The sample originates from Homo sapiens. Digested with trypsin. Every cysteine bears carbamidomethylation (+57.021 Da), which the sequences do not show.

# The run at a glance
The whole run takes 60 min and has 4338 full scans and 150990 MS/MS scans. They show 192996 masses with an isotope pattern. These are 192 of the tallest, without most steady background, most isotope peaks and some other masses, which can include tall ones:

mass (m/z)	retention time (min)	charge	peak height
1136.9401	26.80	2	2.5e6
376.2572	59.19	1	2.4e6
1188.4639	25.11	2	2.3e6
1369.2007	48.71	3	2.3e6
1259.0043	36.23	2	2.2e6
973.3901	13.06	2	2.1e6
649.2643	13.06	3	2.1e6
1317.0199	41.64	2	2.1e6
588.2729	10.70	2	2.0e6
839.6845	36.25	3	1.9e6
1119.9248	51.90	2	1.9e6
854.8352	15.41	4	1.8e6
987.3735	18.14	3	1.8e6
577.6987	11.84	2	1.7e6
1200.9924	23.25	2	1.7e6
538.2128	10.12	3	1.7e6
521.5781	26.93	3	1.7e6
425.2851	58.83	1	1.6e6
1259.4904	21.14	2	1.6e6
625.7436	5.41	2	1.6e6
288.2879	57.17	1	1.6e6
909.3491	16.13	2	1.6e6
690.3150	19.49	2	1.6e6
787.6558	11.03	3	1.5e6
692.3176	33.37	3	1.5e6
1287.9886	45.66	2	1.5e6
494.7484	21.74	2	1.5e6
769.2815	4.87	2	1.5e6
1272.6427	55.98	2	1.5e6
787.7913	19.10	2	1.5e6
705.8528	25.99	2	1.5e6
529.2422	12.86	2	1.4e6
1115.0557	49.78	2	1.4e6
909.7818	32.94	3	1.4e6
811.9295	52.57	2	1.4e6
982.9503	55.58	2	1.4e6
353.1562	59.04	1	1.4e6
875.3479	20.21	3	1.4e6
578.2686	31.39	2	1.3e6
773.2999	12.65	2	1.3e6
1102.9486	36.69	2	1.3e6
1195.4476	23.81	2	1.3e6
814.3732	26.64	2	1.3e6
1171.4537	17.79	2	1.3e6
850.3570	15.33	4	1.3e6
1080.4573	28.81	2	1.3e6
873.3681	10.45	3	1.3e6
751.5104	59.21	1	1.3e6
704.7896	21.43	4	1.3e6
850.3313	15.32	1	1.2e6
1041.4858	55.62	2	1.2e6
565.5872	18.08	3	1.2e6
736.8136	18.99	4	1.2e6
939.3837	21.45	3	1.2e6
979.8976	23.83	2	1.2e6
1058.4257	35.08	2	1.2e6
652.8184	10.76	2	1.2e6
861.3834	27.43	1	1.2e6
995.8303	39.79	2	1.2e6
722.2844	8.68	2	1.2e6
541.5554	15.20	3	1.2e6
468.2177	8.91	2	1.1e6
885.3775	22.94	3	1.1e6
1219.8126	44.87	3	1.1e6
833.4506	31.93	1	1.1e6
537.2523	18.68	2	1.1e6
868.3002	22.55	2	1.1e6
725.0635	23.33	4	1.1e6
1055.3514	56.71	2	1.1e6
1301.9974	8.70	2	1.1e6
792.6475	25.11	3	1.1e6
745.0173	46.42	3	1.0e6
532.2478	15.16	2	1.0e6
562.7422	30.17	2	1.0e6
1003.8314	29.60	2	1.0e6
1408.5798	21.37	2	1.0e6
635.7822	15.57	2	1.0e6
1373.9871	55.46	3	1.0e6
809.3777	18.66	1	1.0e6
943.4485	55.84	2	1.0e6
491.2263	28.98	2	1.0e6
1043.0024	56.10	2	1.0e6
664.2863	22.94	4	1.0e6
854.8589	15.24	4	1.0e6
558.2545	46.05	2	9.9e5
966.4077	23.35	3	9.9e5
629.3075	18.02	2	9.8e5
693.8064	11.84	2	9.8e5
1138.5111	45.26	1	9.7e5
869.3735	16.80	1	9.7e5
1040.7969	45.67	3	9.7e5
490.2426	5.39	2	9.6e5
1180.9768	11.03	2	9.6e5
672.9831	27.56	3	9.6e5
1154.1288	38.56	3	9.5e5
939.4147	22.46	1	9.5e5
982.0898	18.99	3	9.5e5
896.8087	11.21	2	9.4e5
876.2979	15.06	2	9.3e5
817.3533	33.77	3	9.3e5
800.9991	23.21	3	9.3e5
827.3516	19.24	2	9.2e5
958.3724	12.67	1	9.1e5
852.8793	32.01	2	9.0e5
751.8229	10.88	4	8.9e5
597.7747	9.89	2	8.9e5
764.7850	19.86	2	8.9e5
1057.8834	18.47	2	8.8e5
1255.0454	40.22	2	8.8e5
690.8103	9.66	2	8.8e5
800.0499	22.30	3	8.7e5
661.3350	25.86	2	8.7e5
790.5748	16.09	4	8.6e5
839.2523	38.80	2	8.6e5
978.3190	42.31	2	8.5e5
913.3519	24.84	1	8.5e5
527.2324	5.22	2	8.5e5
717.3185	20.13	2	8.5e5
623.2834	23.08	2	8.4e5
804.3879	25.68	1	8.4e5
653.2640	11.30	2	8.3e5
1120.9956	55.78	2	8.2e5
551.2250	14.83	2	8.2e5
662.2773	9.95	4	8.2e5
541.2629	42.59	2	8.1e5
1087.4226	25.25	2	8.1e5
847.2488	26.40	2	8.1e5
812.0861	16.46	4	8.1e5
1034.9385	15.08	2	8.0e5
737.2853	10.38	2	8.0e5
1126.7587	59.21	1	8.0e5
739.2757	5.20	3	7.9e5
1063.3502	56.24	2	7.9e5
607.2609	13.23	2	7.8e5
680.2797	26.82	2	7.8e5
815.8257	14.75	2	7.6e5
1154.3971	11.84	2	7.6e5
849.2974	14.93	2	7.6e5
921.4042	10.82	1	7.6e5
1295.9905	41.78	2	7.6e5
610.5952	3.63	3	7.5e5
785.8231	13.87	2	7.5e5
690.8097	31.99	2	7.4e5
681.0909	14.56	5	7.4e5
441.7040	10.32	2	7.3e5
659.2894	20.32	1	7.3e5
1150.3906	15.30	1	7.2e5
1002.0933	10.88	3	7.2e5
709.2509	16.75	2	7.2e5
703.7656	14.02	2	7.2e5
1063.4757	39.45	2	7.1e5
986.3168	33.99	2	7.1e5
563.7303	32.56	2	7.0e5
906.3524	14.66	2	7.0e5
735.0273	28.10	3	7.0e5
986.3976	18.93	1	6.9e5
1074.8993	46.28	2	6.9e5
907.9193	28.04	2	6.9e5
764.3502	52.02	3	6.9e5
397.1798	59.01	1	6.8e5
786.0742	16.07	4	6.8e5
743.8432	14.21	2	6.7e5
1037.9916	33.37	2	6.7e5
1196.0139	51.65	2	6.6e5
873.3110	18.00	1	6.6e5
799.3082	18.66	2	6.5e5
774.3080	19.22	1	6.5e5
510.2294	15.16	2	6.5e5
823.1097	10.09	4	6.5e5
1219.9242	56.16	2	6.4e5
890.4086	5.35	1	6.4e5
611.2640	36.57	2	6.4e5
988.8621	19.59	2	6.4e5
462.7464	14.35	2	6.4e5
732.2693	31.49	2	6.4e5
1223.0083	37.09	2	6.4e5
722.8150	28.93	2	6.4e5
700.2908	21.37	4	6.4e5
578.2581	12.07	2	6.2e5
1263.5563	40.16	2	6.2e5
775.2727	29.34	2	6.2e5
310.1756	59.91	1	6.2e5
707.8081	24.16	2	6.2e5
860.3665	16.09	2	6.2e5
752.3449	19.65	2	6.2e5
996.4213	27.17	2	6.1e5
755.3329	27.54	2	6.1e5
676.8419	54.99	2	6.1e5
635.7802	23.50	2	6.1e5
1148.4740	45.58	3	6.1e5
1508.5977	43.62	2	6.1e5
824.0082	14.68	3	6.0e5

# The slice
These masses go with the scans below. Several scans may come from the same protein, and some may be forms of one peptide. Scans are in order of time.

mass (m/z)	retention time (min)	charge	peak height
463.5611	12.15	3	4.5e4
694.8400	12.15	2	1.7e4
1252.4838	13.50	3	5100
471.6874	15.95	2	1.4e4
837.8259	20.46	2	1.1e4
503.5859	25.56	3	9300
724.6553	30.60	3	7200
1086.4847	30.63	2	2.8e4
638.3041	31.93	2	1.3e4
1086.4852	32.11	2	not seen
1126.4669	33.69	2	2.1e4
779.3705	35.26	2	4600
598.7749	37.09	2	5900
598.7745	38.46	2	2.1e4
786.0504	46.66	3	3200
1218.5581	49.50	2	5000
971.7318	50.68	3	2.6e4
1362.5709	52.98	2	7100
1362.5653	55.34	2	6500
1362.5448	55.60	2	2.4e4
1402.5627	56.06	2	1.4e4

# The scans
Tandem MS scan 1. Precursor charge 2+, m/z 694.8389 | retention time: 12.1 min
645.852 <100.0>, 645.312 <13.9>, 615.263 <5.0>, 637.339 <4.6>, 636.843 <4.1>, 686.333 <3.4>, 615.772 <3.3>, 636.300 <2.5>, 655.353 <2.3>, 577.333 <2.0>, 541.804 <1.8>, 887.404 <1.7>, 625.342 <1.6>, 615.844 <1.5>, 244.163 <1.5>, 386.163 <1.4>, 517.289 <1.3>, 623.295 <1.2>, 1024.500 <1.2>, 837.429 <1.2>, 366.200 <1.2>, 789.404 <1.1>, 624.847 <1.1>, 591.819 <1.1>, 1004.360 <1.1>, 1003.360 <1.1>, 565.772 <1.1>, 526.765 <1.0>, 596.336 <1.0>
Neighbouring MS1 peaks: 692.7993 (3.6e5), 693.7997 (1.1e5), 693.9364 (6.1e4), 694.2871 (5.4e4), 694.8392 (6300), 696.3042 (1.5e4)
Plausible peptides: {"HAGVQTSRPIS[Phospho]R": "favoured", "HAGVQTS[Phospho]RPISR": "outside chance"}
These differ only in where the modification sits.
Annotated peaks (best match): y10-H3PO4(2+) (541.80), y11-H3PO4(2+) (577.33), p-H3PO4(2+) (645.85), p-NH3(2+) (686.33), b8 (837.43), y8 (1024.50)

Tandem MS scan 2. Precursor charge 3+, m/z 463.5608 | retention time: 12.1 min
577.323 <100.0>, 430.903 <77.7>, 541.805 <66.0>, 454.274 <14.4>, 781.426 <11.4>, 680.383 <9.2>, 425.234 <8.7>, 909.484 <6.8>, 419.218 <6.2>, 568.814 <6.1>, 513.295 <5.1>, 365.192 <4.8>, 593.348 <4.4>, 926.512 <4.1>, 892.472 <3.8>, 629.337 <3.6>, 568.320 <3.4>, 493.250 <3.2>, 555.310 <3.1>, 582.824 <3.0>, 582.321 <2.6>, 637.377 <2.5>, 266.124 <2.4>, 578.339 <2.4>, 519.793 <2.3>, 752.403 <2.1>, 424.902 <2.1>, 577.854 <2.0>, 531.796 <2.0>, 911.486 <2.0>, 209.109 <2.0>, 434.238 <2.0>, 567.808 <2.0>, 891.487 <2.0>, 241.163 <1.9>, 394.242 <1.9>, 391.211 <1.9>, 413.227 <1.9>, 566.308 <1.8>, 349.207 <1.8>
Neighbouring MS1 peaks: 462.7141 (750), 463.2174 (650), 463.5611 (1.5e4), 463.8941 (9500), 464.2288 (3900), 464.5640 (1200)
Plausible peptides: {"HAGVQTSRPIS[Phospho]R": "secure"}
Annotated peaks: b3 (266.12), y6-H3PO4(2+) (349.21), b4 (365.19), b8(2+) (419.22), p-H3PO4(3+) (430.90), y4-H3PO4 (454.27), b5 (493.25), y9-H3PO4(2+) (513.30), y10-H3PO4(2+) (541.81), y11-H3PO4(2+) (577.32), y8-H3PO4 (926.51)

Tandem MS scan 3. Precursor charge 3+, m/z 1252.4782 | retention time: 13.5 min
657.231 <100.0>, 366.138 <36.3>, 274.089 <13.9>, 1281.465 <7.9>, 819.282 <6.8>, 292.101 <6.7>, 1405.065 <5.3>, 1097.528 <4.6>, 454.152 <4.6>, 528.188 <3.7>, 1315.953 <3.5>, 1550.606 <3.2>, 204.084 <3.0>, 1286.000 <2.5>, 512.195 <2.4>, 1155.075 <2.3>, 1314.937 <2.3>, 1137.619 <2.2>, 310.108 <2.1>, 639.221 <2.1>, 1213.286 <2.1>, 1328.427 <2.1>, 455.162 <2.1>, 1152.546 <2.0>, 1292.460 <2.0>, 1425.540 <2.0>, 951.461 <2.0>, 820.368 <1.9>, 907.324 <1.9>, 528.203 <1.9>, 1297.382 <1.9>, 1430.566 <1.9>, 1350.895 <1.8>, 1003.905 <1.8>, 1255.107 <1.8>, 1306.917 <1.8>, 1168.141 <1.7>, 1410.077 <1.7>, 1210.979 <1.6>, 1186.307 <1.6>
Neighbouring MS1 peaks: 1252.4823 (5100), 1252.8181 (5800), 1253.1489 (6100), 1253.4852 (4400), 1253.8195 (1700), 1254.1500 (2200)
Plausible peptides: unknown

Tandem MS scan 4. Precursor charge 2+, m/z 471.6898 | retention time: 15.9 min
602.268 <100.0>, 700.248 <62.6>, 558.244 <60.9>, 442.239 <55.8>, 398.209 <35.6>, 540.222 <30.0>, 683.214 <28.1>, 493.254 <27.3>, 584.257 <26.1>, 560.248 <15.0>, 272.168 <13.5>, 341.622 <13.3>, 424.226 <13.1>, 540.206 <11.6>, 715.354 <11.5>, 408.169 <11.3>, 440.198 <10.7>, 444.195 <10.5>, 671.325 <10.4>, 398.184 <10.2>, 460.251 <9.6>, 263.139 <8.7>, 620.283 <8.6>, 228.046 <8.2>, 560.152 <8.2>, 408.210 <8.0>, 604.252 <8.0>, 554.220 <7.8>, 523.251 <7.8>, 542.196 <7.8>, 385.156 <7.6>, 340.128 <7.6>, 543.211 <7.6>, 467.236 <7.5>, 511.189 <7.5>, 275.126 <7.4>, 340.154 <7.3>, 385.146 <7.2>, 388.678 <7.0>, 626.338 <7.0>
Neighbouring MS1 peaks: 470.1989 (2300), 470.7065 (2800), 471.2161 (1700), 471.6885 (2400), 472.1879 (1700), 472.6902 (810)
Plausible peptides: {"ELCTS[Phospho]PR": "probable", "ELCT[Phospho]SPR": "outside chance"}
These differ only in where the modification sits.
Annotated peaks (best match): y2 (272.17), y5-H2O(2+) (341.62), b3-H2O (385.16), y4-H3PO4 (442.24), y4 (540.22), y5-H3PO4 (602.27), y5-NH3 (683.21), y5 (700.25), y6-H3PO4 (715.35)

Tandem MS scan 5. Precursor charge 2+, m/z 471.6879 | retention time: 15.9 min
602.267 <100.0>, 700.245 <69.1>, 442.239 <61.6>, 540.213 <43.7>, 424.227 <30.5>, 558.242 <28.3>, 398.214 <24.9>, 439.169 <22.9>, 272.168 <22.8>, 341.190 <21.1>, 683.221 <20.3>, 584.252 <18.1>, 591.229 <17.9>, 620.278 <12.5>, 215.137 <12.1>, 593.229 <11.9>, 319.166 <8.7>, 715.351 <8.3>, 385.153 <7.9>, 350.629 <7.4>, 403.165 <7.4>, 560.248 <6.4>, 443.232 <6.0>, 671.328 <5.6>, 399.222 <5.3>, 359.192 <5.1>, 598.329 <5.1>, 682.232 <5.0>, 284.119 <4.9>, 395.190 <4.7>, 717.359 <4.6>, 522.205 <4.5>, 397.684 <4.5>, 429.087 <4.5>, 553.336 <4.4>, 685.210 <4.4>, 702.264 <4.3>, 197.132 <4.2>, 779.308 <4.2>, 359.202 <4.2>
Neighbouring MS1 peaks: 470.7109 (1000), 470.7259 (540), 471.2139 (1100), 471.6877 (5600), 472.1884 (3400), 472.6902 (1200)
The same precursor as scan 4 and at about the same time. The peaks in common include that scan's y2, y4 and y5.
Plausible peptides: {"ELCTS[Phospho]PR": "secure"}
Annotated peaks: a2 (215.14), y2 (272.17), y3-H3PO4 (341.19), y5(2+) (350.63), b3-H2O (385.15), b3 (403.17), y3 (439.17), y4-H3PO4 (442.24), y4-H2O (522.21), y4 (540.21), y5-H3PO4 (602.27), y5-H2O (682.23), y5-NH3 (683.22), y5 (700.25), y6-H3PO4 (715.35)

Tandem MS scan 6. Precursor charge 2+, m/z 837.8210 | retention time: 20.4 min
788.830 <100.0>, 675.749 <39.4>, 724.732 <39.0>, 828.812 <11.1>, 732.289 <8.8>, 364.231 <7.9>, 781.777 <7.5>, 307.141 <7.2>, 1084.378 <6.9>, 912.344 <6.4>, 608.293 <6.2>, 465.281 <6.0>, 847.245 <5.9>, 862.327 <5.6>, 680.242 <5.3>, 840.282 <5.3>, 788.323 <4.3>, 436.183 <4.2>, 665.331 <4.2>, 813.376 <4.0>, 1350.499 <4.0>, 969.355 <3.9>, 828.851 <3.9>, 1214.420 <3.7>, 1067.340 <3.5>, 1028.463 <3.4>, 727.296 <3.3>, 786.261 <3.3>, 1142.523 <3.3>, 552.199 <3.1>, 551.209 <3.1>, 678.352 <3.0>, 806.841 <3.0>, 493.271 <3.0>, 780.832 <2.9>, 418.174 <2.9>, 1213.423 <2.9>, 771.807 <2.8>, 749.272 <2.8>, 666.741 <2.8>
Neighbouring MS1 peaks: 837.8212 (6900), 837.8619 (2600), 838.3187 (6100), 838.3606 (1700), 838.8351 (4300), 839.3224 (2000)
Plausible peptides: {"IIHEDGYS[Phospho]EDECK": "secure"}
Annotated peaks: y2 (307.14), b3 (364.23), y3-H2O (418.17), y3 (436.18), a4 (465.28), b4 (493.27), y4 (551.21), b5 (608.29), b6 (665.33), b11-H2O(2+) (675.75), y5 (680.24), y11(2+) (724.73), y12-H3PO4(2+) (732.29), y6-H3PO4 (749.27), p-H3PO4(2+) (788.83), p-H2O(2+) (828.81), y6 (847.25), y7-H3PO4 (912.34), y8-H3PO4 (969.36), y8 (1067.34), y9-H3PO4 (1084.38), y10-H3PO4 (1213.42), y10-H3PO4 13C (1214.42), b11-H2O (1350.50)

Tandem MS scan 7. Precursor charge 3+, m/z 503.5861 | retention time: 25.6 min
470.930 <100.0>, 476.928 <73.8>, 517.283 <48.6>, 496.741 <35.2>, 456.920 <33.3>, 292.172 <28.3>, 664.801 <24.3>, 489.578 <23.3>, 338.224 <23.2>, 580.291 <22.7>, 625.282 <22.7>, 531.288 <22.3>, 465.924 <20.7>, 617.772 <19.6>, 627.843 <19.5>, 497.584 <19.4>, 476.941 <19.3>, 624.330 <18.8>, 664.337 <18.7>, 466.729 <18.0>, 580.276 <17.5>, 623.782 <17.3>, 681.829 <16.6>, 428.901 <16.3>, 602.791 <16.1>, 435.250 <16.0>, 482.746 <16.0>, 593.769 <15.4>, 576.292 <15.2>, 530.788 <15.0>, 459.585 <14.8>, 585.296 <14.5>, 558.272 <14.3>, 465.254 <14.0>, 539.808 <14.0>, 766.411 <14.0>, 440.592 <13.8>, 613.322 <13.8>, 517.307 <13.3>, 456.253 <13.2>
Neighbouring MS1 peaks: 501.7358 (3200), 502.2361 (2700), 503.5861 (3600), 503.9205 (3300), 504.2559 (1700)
Plausible peptides: {"RRTIHT[Phospho]FPCLK": "favoured", "RRT[Phospho]IHTFPCLK": "outside chance"}
These differ only in where the modification sits.
Annotated peaks (best match): p-H3PO4(3+) (470.93), b7(2+) (496.74), p-H2O(3+) (497.58), y4 (517.28), b9-H3PO4(2+) (576.29), b9(2+) (625.28), y10-H3PO4(2+) (627.84), y5 (664.34), b10(2+) (681.83)

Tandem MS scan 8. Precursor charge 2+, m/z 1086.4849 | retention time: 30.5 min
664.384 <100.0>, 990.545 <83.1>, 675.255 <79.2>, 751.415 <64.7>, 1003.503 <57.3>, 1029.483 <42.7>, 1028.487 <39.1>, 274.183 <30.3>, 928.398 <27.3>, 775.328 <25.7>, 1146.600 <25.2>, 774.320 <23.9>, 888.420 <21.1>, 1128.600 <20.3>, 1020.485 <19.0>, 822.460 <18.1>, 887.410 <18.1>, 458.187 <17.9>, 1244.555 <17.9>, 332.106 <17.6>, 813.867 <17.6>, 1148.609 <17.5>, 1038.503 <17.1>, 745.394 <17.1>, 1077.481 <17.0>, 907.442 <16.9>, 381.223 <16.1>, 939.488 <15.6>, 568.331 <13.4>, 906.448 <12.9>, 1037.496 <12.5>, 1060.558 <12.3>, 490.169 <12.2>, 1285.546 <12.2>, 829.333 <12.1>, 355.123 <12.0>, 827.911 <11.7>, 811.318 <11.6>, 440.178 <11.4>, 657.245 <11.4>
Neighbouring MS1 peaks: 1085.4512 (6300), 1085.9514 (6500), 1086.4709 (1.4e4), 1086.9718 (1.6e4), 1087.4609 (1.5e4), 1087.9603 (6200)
Plausible peptides: {"GDDLGAQDGVSS[Phospho]PAASPGHVVR": "probable"}
Annotated peaks: y2 (274.18), b5-H2O (440.18), b5 (458.19), y6 (664.38), y7 (751.42), b9-H2O (811.32), y16-NH3(2+) (813.87), y8 (822.46), b9 (829.33), b10 (928.40), y10 (990.55), p-H3PO4(2+) (1037.50), p-H2O(2+) (1077.48), y12-H3PO4 (1146.60), y12 (1244.56)

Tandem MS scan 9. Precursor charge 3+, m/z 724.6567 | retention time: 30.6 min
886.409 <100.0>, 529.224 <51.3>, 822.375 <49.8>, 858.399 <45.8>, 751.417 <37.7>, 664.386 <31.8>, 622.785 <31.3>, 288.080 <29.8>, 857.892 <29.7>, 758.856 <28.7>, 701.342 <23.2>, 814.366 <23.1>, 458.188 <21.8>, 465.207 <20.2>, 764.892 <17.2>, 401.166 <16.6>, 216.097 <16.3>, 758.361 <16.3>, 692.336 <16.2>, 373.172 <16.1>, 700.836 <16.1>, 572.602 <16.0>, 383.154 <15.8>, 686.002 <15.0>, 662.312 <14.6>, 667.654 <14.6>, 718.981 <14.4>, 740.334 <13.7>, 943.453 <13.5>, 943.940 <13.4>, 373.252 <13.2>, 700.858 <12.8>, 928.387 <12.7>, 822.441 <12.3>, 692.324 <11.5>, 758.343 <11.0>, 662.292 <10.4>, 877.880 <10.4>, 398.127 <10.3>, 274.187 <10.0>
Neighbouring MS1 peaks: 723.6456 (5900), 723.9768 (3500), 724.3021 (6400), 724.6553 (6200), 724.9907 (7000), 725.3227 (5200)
The same neutral mass as scan 8, in a different charge state and at about the same time. The peaks in common include that scan's b5, b10, y2, y6, y7 and y8.
Plausible peptides: {"GDDLGAQDGVSS[Phospho]PAASPGHVVR": "favoured", "GDDLGAQDGVS[Phospho]SPAASPGHVVR": "outside chance"}
These differ only in where the modification sits.
Annotated peaks (best match): y2 (274.19), b3 (288.08), a4 (373.17), y3 (373.25), b4-H2O (383.15), b4 (401.17), b5 (458.19), b6 (529.22), y12(2+) (622.79), y6 (664.39), y14-NH3(2+) (692.32), y14(2+) (700.84), y14(2+) 13C (701.34), p-NH3(3+) (718.98), y7 (751.42), y15(2+) (758.34), y16(2+) (822.38), y8 (822.44), y17(2+) (857.89), y17(2+) 13C (858.40), y18-NH3(2+) (877.88), y18(2+) (886.41), b10 (928.39)

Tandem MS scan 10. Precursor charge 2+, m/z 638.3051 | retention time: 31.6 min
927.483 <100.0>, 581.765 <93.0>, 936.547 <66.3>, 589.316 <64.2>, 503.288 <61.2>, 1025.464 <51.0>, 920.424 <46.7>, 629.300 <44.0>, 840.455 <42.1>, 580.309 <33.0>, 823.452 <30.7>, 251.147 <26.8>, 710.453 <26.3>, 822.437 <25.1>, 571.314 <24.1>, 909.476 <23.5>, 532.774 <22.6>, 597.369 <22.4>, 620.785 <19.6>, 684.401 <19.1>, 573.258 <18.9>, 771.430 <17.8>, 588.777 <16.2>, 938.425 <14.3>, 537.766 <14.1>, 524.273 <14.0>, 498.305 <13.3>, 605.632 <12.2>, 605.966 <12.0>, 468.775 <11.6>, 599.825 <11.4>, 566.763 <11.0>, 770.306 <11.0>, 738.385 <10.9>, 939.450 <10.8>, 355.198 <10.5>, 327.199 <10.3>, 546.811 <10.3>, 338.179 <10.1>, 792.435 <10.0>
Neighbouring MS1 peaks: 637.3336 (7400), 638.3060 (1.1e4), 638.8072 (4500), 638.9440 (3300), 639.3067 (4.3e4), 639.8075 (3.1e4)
Plausible peptides: {"LHSS[Phospho]SLELGPR": "probable", "LHSSS[Phospho]LELGPR": "outside chance"}
These differ only in where the modification sits.
Annotated peaks (best match): b2 (251.15), b3 (338.18), y10-H3PO4(2+) (532.77), y5 (571.31), y10-NH3(2+) (573.26), y10(2+) (581.77), p-H3PO4(2+) (589.32), p-H2O(2+) (629.30), y6 (684.40), y7 (771.43), y8-H3PO4 (840.46), y8-H2O (920.42), y9-H3PO4 (927.48), y8 (938.43), y9 (1025.46)

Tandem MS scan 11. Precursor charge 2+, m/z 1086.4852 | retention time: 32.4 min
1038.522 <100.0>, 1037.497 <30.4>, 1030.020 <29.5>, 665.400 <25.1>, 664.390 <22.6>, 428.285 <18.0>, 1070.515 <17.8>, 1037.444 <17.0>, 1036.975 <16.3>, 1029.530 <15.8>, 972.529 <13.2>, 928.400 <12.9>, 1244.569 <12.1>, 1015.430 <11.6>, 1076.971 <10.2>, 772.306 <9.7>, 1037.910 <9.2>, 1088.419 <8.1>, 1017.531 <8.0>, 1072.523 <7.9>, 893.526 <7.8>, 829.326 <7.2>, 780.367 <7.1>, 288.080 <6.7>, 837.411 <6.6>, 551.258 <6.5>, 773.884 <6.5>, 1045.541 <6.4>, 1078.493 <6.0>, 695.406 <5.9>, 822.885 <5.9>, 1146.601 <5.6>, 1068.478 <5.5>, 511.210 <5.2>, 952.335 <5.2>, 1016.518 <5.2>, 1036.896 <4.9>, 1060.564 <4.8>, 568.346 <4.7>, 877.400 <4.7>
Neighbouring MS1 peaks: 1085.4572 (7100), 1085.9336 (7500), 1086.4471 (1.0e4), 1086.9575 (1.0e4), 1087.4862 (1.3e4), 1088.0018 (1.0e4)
The same precursor as scan 8, but 2 min later. A modification may sit on another residue here, which would move the fragments between the two sites. The peaks in common include that scan's b9, b10, y6 and y12.
Plausible peptides: {"GDDLGAQDGVSSPAAS[Phospho]PGHVVR": "probable"}
Annotated peaks: b3 (288.08), b6-H2O (511.21), y6 (664.39), b8 (772.31), b9 (829.33), y18-H3PO4(2+) (837.41), y18-H2O(2+) (877.40), b10 (928.40), y10-H3PO4 (972.53), b11 (1015.43), p-H3PO4(2+) (1037.50), y10 (1070.52), y12-H3PO4 (1146.60), y12 (1244.57)

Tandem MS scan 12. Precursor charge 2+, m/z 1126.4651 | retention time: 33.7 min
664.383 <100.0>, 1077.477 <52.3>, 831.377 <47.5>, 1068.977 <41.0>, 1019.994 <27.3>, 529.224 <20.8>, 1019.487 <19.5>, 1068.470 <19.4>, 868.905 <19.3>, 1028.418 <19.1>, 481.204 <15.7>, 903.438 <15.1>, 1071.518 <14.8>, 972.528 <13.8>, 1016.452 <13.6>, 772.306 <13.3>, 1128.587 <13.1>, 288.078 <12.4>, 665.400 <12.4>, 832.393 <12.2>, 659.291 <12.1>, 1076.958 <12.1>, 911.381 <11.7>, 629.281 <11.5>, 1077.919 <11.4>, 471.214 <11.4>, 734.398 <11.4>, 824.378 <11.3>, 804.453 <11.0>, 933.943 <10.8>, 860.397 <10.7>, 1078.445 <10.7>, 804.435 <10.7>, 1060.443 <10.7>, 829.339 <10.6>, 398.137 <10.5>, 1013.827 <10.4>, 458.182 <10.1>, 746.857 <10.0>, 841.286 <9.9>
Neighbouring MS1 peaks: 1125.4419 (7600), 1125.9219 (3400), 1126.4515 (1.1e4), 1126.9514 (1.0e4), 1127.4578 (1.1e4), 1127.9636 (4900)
Relative to scan 11, the neutral mass is about 79.96 Da heavier. Shared peaks include scan 11's b3, b8, b9 and y6.
Plausible peptides: {"GDDLGAQDGVSS[Phospho]PAAS[Phospho]PGHVVR": "favoured", "GDDLGAQDGVS[Phospho]SPAAS[Phospho]PGHVVR": "outside chance"}
These differ only in where the modification sits.
Annotated peaks (best match): b3 (288.08), b5 (458.18), b6 (529.22), y6 (664.38), b8 (772.31), y8-H3PO4 (804.45), b9 (829.34), y7 (831.38), b10-NH3 (911.38), y19-H3PO4(2+) (933.94), y10-H3PO4 (972.53), p-H3PO4(2+) (1077.48)

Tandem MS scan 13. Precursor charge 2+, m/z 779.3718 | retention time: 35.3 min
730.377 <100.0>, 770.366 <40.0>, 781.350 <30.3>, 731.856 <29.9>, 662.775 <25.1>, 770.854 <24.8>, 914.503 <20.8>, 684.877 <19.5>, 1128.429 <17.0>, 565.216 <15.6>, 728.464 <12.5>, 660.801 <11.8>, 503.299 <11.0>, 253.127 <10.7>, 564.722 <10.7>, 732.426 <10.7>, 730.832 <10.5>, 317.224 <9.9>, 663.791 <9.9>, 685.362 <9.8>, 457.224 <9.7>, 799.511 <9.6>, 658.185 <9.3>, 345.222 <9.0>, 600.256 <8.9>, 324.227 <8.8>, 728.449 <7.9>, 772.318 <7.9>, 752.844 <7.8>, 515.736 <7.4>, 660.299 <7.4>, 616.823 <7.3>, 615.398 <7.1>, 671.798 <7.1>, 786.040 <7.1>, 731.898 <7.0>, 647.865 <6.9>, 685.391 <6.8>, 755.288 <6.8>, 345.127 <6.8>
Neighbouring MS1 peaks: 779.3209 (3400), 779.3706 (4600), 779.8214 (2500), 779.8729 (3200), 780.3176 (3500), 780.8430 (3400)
Plausible peptides: {"KSCS[Phospho]DTALNAIVAK": "uncertain", "KS[Phospho]CSDTALNAIVAK": "outside chance", "KSCSDT[Phospho]ALNAIVAK": "outside chance"}
These differ only in where the modification sits.
Annotated peaks (best match): y3 (317.22), b10-H3PO4(2+) (515.74), b10(2+) (564.72), b5 (658.19), y12(2+) (671.80), y7 (728.46), p-H3PO4(2+) (730.38), p-H2O(2+) (770.37), p-NH3(2+) (770.85), y8 (799.51), b10 (1128.43)

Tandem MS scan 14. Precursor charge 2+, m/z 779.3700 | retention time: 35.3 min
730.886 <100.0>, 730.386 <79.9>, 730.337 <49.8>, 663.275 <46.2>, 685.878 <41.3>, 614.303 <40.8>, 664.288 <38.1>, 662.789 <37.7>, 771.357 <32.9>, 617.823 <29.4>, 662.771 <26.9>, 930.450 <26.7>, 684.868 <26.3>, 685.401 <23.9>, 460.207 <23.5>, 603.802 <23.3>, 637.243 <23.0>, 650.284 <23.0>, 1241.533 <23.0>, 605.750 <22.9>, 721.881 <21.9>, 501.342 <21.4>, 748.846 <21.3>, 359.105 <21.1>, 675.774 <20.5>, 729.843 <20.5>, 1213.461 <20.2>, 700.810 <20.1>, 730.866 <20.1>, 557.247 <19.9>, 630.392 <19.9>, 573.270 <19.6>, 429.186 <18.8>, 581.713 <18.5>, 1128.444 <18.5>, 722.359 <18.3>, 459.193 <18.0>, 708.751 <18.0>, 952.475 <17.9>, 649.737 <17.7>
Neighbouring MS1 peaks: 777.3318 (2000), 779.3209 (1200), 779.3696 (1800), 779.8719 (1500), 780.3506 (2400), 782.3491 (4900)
Plausible peptides: {"KSCS[Phospho]DTALNAIVAK": "outside chance", "KS[Phospho]CSDTALNAIVAK": "outside chance", "KSCSDT[Phospho]ALNAIVAK": "outside chance"}
These differ only in where the modification sits.
Annotated peaks (best match): y5 (501.34), y12-H2O(2+) (662.79), p-H3PO4(2+) (730.39), p-H3PO4(2+) 13C (730.89), b10 (1128.44), b11 (1241.53)

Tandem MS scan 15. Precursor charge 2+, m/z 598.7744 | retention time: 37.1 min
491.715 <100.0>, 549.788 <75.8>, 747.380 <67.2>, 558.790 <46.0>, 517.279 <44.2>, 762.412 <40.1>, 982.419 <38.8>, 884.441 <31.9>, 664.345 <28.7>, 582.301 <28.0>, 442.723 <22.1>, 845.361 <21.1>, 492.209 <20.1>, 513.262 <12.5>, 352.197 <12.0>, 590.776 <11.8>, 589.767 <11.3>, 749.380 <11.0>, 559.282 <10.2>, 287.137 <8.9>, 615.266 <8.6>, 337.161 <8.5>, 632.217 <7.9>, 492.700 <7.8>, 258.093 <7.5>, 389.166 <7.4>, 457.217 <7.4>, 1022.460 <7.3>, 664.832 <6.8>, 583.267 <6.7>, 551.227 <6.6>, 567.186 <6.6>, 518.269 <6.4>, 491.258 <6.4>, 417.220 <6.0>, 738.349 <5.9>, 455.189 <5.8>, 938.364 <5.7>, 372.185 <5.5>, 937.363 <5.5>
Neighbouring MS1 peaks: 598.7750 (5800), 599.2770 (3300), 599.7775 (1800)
Plausible peptides: {"TIHT[Phospho]FPCLK": "secure"}
Annotated peaks: b3 (352.20), b6(2+) (389.17), y7-H3PO4(2+) (442.72), y7(2+) (491.72), y4 (517.28), p-H3PO4(2+) (549.79), b5-H3PO4 (582.30), p-H2O(2+) (589.77), y5 (664.35), y6-H3PO4 (747.38), y6 (845.36), y7-H3PO4 (884.44), b7 (937.36), b7 13C (938.36), y7 (982.42)

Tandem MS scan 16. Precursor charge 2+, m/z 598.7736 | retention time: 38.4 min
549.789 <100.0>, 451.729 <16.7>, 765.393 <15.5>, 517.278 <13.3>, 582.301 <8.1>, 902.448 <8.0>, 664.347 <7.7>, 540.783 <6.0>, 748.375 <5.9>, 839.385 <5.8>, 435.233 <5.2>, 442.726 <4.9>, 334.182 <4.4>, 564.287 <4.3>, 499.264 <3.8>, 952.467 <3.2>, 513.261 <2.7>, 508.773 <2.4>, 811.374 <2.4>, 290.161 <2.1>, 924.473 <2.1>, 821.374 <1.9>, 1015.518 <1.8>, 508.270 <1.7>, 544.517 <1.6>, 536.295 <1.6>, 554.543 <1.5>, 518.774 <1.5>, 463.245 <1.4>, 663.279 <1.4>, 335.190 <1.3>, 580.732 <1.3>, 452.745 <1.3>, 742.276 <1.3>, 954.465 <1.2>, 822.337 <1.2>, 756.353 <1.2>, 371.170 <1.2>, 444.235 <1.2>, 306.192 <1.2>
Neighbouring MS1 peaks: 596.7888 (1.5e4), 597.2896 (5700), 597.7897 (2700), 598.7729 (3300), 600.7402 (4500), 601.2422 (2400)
Plausible peptides: {"T[Phospho]IHTFPCLK": "secure"}
Annotated peaks: b3-H3PO4 (334.18), b4-H3PO4 (435.23), y7-H2O(2+) (442.73), y7(2+) (451.73), y8-H2O(2+) (499.26), y8(2+) (508.27), y4 (517.28), p-H3PO4(2+) (549.79), b5-H3PO4 (582.30), y5 (664.35), y6 (765.39), b7-H3PO4 (839.39), y7 (902.45), b8-H3PO4 (952.47)

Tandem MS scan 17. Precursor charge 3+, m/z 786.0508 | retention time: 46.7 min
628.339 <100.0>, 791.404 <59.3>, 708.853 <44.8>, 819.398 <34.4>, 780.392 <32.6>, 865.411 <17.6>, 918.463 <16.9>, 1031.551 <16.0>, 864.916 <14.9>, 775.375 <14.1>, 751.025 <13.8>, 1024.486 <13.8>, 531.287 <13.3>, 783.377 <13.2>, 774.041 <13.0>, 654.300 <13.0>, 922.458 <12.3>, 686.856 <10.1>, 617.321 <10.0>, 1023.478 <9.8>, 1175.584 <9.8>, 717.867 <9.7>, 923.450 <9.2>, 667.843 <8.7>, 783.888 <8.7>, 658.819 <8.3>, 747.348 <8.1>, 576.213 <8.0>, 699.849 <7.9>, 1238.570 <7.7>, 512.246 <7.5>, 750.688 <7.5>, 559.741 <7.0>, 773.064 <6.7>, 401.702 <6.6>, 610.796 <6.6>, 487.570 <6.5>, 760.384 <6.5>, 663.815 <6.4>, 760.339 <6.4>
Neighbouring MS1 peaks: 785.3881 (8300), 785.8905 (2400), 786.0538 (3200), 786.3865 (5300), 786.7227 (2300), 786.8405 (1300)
Plausible peptides: {"KDLYANNVLSGGTTMYPGIADR": "probable"}
Annotated peaks: y9(2+) (512.25), y5 (531.29), y12-H2O(2+) (610.80), y6 (628.34), y13-H2O(2+) (654.30), b13-NH3(2+) (658.82), b14-H2O(2+) (708.85), b14(2+) (717.87), y15-H2O(2+) (760.38), p-NH3(3+) (780.39), b15(2+) (783.38), y7 (791.40), b7 (819.40), b16(2+) (864.92), b16(2+) 13C (865.41), b8 (918.46), y8 (922.46), y9 (1023.48), b9 (1031.55), b11 (1175.58), y12 (1238.57)

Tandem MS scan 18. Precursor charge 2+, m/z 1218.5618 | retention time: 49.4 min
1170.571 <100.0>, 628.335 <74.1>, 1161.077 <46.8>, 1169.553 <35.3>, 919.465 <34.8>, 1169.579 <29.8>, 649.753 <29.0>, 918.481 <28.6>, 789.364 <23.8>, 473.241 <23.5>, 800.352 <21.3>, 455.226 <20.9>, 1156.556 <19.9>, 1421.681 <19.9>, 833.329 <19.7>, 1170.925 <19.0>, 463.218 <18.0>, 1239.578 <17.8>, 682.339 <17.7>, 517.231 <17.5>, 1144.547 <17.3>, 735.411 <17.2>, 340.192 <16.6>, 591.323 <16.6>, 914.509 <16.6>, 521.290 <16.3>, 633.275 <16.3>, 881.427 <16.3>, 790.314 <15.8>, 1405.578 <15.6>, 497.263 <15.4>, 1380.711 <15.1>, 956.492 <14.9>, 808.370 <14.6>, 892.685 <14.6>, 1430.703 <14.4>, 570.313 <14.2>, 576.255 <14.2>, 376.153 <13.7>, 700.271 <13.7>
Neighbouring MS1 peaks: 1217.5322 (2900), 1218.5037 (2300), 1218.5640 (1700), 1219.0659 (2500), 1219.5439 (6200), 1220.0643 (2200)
Plausible peptides: {"KDLYANNVLSGGTT[Phospho]MYPGIADR": "outside chance", "KDLYANNVLSGGT[Phospho]TMYPGIADR": "outside chance", "KDLYANNVLS[Phospho]GGTTMYPGIADR": "outside chance"}
These differ only in where the modification sits.
Annotated peaks (best match): b3-NH3 (340.19), int DLYA (463.22), b5 (591.32), y6 (628.34), y15-H2O(2+) (800.35), b8 (918.48), p-H3PO4(2+) (1169.58), y13 (1405.58)

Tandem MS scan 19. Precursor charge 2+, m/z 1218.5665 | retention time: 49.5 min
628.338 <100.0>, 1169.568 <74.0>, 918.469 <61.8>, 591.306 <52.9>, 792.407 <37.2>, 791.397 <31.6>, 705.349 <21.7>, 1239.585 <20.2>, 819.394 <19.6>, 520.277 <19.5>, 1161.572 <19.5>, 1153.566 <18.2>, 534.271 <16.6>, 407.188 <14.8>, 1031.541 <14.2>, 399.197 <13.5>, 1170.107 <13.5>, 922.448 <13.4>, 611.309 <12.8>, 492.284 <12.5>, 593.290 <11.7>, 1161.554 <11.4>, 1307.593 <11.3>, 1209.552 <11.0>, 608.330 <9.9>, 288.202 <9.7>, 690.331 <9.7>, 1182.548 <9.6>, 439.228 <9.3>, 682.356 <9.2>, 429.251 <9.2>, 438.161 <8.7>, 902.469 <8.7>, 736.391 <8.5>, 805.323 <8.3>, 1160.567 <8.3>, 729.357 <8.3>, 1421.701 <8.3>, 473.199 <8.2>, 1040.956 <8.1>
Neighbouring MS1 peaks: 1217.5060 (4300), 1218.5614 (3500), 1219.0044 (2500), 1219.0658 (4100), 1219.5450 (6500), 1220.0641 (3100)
Relative to scan 17, this peptide measures about 79.99 Da heavier. Recurring here: scan 17's b7, b8, b9, y6, y7 and y8.
Plausible peptides: {"KDLYANNVLS[Phospho]GGTTMYPGIADR": "uncertain", "KDLYANNVLSGGTT[Phospho]MYPGIADR": "outside chance", "KDLYANNVLSGGT[Phospho]TMYPGIADR": "outside chance"}
These differ only in where the modification sits.
Annotated peaks (best match): int ANNV (399.20), b4 (520.28), b5 (591.31), y6-NH3 (611.31), y6 (628.34), b6 (705.35), y7 (791.40), b7 (819.39), b8 (918.47), y8 (922.45), b9 (1031.54), p-H3PO4(2+) (1169.57), p-H2O(2+) (1209.55), y13-H3PO4 (1307.59)

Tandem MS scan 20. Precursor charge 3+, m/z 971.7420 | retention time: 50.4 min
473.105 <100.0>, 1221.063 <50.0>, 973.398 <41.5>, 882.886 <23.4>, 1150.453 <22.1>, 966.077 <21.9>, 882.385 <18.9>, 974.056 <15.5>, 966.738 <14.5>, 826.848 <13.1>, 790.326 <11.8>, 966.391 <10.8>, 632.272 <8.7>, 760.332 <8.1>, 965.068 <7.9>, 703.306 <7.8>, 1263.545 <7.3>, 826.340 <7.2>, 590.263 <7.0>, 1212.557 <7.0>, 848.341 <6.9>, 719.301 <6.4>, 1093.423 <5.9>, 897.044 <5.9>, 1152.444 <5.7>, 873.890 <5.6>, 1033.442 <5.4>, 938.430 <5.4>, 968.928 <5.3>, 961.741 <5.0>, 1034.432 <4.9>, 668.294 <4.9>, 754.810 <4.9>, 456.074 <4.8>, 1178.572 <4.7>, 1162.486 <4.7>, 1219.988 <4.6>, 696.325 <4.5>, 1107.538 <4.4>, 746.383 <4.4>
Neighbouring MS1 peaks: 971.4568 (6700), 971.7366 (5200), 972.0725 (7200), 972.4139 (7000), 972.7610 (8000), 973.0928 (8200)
Plausible peptides: {"[Acetyl]-EAWES[Phospho]SQPLLRCEIPCPLPGT[Phospho]DR": "outside chance", "[Acetyl]-EAWES[Phospho]S[Phospho]QPLLRCEIPCPLPGTDR": "outside chance", "[Acetyl]-EAWESS[Phospho]QPLLRCEIPCPLPGT[Phospho]DR": "outside chance"}
These differ only in where the modification sits.
Annotated peaks (best match): b12(2+) (790.33), y14-NH3(2+) (873.89), y14(2+) (882.39), y14(2+) 13C (882.89), p-NH3(3+) (966.08), b9 (1150.45), b10 (1263.55)

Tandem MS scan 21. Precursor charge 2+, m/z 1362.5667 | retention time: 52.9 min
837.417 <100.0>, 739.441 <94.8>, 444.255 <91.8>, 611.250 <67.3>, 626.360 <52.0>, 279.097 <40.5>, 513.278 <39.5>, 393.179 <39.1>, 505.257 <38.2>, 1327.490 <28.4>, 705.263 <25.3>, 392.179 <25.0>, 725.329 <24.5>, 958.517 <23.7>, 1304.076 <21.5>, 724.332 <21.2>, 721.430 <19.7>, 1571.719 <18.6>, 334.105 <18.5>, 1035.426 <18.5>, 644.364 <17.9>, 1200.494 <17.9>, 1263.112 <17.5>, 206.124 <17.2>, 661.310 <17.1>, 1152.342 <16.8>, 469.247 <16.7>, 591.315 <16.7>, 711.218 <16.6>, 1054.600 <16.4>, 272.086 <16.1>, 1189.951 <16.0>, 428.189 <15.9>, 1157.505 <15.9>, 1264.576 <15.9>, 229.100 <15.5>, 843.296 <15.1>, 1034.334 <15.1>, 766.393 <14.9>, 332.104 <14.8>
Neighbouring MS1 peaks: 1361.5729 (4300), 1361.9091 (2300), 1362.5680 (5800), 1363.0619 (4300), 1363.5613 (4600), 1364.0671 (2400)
Plausible peptides: {"DYILDSEGDSDDSCDTVILS[Phospho]PTAR": "probable"}
Annotated peaks: b2 (279.10), int DSE (332.10), b3 (392.18), y4 (444.26), b4 (505.26), y5-H3PO4 (513.28), y5 (611.25), y6-H3PO4 (626.36), y6 (724.33), y7-H3PO4 (739.44), y7 (837.42)

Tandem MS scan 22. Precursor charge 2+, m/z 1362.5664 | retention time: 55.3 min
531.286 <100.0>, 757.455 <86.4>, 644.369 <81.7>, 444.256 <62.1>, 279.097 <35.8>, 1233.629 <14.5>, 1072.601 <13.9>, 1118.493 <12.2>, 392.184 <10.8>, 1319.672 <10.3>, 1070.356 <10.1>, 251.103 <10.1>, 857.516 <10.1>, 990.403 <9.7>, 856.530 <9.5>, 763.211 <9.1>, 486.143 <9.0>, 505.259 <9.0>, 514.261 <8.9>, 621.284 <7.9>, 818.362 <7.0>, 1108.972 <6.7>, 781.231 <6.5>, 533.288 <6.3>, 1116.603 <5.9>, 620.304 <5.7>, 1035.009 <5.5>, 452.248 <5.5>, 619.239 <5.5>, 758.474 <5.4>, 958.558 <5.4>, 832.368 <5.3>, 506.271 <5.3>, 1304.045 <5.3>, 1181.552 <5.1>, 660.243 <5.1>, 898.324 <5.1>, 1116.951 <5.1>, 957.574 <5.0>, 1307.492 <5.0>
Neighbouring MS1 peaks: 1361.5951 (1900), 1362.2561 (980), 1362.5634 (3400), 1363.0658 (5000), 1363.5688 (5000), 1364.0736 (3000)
The same precursor as scan 21, but 2 min later. A modification may sit on another residue here, which would move the fragments between the two sites. The peaks in common include scan 21's b2, b3, b4 and y4.
Plausible peptides: {"DYILDS[Phospho]EGDSDDSCDTVILSPTAR": "favoured", "DYILDSEGDS[Phospho]DDSCDTVILSPTAR": "outside chance"}
These differ only in where the modification sits.
Annotated peaks (best match): a2 (251.10), b2 (279.10), b3 (392.18), y4 (444.26), b4 (505.26), y5-NH3 (514.26), y5 (531.29), b5 (620.30), y6 (644.37), y7 (757.46), b7-H3PO4 (818.36), y8 (856.53), b7-H2O (898.32), y9 (957.57), b9-H3PO4 (990.40), b9-H2O (1070.36), y10 (1072.60), b12-H3PO4 (1307.49), y12 (1319.67)

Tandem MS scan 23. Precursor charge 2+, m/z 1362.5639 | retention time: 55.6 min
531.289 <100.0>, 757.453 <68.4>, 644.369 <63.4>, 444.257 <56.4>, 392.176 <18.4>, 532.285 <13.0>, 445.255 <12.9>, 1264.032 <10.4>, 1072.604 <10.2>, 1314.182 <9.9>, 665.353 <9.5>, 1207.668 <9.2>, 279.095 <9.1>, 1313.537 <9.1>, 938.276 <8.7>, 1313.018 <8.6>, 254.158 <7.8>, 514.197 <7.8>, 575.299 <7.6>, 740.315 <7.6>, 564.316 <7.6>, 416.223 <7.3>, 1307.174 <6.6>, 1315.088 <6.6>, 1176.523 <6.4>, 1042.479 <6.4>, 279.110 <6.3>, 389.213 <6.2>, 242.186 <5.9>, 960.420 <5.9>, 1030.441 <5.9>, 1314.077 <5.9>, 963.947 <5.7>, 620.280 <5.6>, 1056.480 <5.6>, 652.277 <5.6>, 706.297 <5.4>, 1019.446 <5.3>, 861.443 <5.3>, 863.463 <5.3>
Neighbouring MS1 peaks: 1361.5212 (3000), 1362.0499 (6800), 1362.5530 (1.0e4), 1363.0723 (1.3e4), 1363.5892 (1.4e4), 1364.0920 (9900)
Plausible peptides: {"DYILDSEGDSDDS[Phospho]CDTVILSPTAR": "uncertain", "DYILDSEGDS[Phospho]DDSCDTVILSPTAR": "outside chance", "DYILDS[Phospho]EGDSDDSCDTVILSPTAR": "outside chance"}
These differ only in where the modification sits.
Annotated peaks (best match): b2 (279.10), b3 (392.18), y4 (444.26), y5 (531.29), b5 (620.28), y6 (644.37), y7 (757.45), y18-H3PO4(2+) (960.42), y10 (1072.60)

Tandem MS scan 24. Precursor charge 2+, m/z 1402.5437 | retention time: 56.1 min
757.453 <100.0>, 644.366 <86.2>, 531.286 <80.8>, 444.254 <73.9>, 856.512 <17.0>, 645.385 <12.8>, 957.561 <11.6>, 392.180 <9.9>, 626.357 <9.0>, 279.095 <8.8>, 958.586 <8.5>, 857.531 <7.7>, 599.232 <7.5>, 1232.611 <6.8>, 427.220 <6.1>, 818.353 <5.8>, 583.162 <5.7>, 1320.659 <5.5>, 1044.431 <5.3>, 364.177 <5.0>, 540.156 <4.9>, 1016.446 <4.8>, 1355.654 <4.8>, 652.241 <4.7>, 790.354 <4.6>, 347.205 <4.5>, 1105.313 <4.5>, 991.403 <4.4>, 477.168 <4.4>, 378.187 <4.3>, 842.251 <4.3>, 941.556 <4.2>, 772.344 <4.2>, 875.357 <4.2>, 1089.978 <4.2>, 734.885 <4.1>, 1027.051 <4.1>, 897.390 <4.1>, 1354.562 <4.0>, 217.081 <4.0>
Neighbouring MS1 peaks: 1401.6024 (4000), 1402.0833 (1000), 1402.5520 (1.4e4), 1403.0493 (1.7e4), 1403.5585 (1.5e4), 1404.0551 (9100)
Plausible peptides: {"DYILDS[Phospho]EGDSDDS[Phospho]CDTVILSPTAR": "outside chance", "DYILDSEGDS[Phospho]DDS[Phospho]CDTVILSPTAR": "outside chance", "DYILDS[Phospho]EGDS[Phospho]DDSCDTVILSPTAR": "outside chance"}
These differ only in where the modification sits.
Annotated peaks (best match): int DT (217.08), b2 (279.10), y3 (347.21), a3 (364.18), b3 (392.18), y4-NH3 (427.22), y4 (444.25), y5 (531.29), y6-H2O (626.36), y6 (644.37), y7 (757.45), b7-H3PO4 (818.35), y8 (856.51), b8-H3PO4 (875.36), y9 (957.56), y11 (1232.61)

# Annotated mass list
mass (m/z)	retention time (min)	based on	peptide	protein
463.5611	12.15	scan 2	HAGVQTSRPIS[Phospho]R	CDR2L
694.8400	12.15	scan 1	HAGVQTSRPIS[Phospho]R (site uncertain)	CDR2L
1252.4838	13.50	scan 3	not assigned	-
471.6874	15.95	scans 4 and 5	ELCTS[Phospho]PR	CDR2L
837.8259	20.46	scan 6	IIHEDGYS[Phospho]EDECK	GNAI3
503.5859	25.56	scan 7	RRTIHT[Phospho]FPCLK (site uncertain)	CDR2L
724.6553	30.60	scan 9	GDDLGAQDGVSS[Phospho]PAASPGHVVR (site uncertain)	CDR2L
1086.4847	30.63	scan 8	GDDLGAQDGVSS[Phospho]PAASPGHVVR	CDR2L
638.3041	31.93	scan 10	LHSS[Phospho]SLELGPR (site uncertain)	CDR2L
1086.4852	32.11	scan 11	GDDLGAQDGVSSPAAS[Phospho]PGHVVR	CDR2L
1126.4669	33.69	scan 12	GDDLGAQDGVSS[Phospho]PAAS[Phospho]PGHVVR (site uncertain)	CDR2L
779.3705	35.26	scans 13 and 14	KSCS[Phospho]DTALNAIVAK (site uncertain)	CDR2L
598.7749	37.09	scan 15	TIHT[Phospho]FPCLK	CDR2L
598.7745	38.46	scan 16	T[Phospho]IHTFPCLK	CDR2L
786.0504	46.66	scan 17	KDLYANNVLSGGTTMYPGIADR	ACTA2 (or a close relative)
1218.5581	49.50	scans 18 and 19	KDLYANNVLS[Phospho]GGTTMYPGIADR (site uncertain)	ACTA2 (or a close relative)
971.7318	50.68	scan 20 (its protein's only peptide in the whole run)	[Acetyl]-EAWES[Phospho]SQPLLRCEIPCPLPGT[Phospho]DR (only a guess)	KIAA0087, if the peptide is right (rests on one peptide)
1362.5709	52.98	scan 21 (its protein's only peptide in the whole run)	DYILDSEGDSDDSCDTVILS[Phospho]PTAR	SPRYD3 (rests on one peptide)
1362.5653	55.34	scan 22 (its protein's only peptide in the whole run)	DYILDS[Phospho]EGDSDDSCDTVILSPTAR (site uncertain)	SPRYD3 (rests on one peptide)
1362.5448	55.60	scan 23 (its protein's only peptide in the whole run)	DYILDSEGDSDDS[Phospho]CDTVILSPTAR (site uncertain)	SPRYD3 (rests on one peptide)
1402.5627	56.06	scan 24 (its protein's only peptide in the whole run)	DYILDS[Phospho]EGDSDDS[Phospho]CDTVILSPTAR (site uncertain)	SPRYD3 (rests on one peptide)

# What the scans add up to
- Scans 1, 2, 4, 5, 7, 8, 9, 10, 11, 12, 13, 15 and 16: 7 peptides of Cerebellar degeneration-related protein 2-like (CDR2L, Q86X02). These scans cover residues 152-169, 176-186, 293-328 and 383-394 of its 465 residues. Scan 14 may belong here too.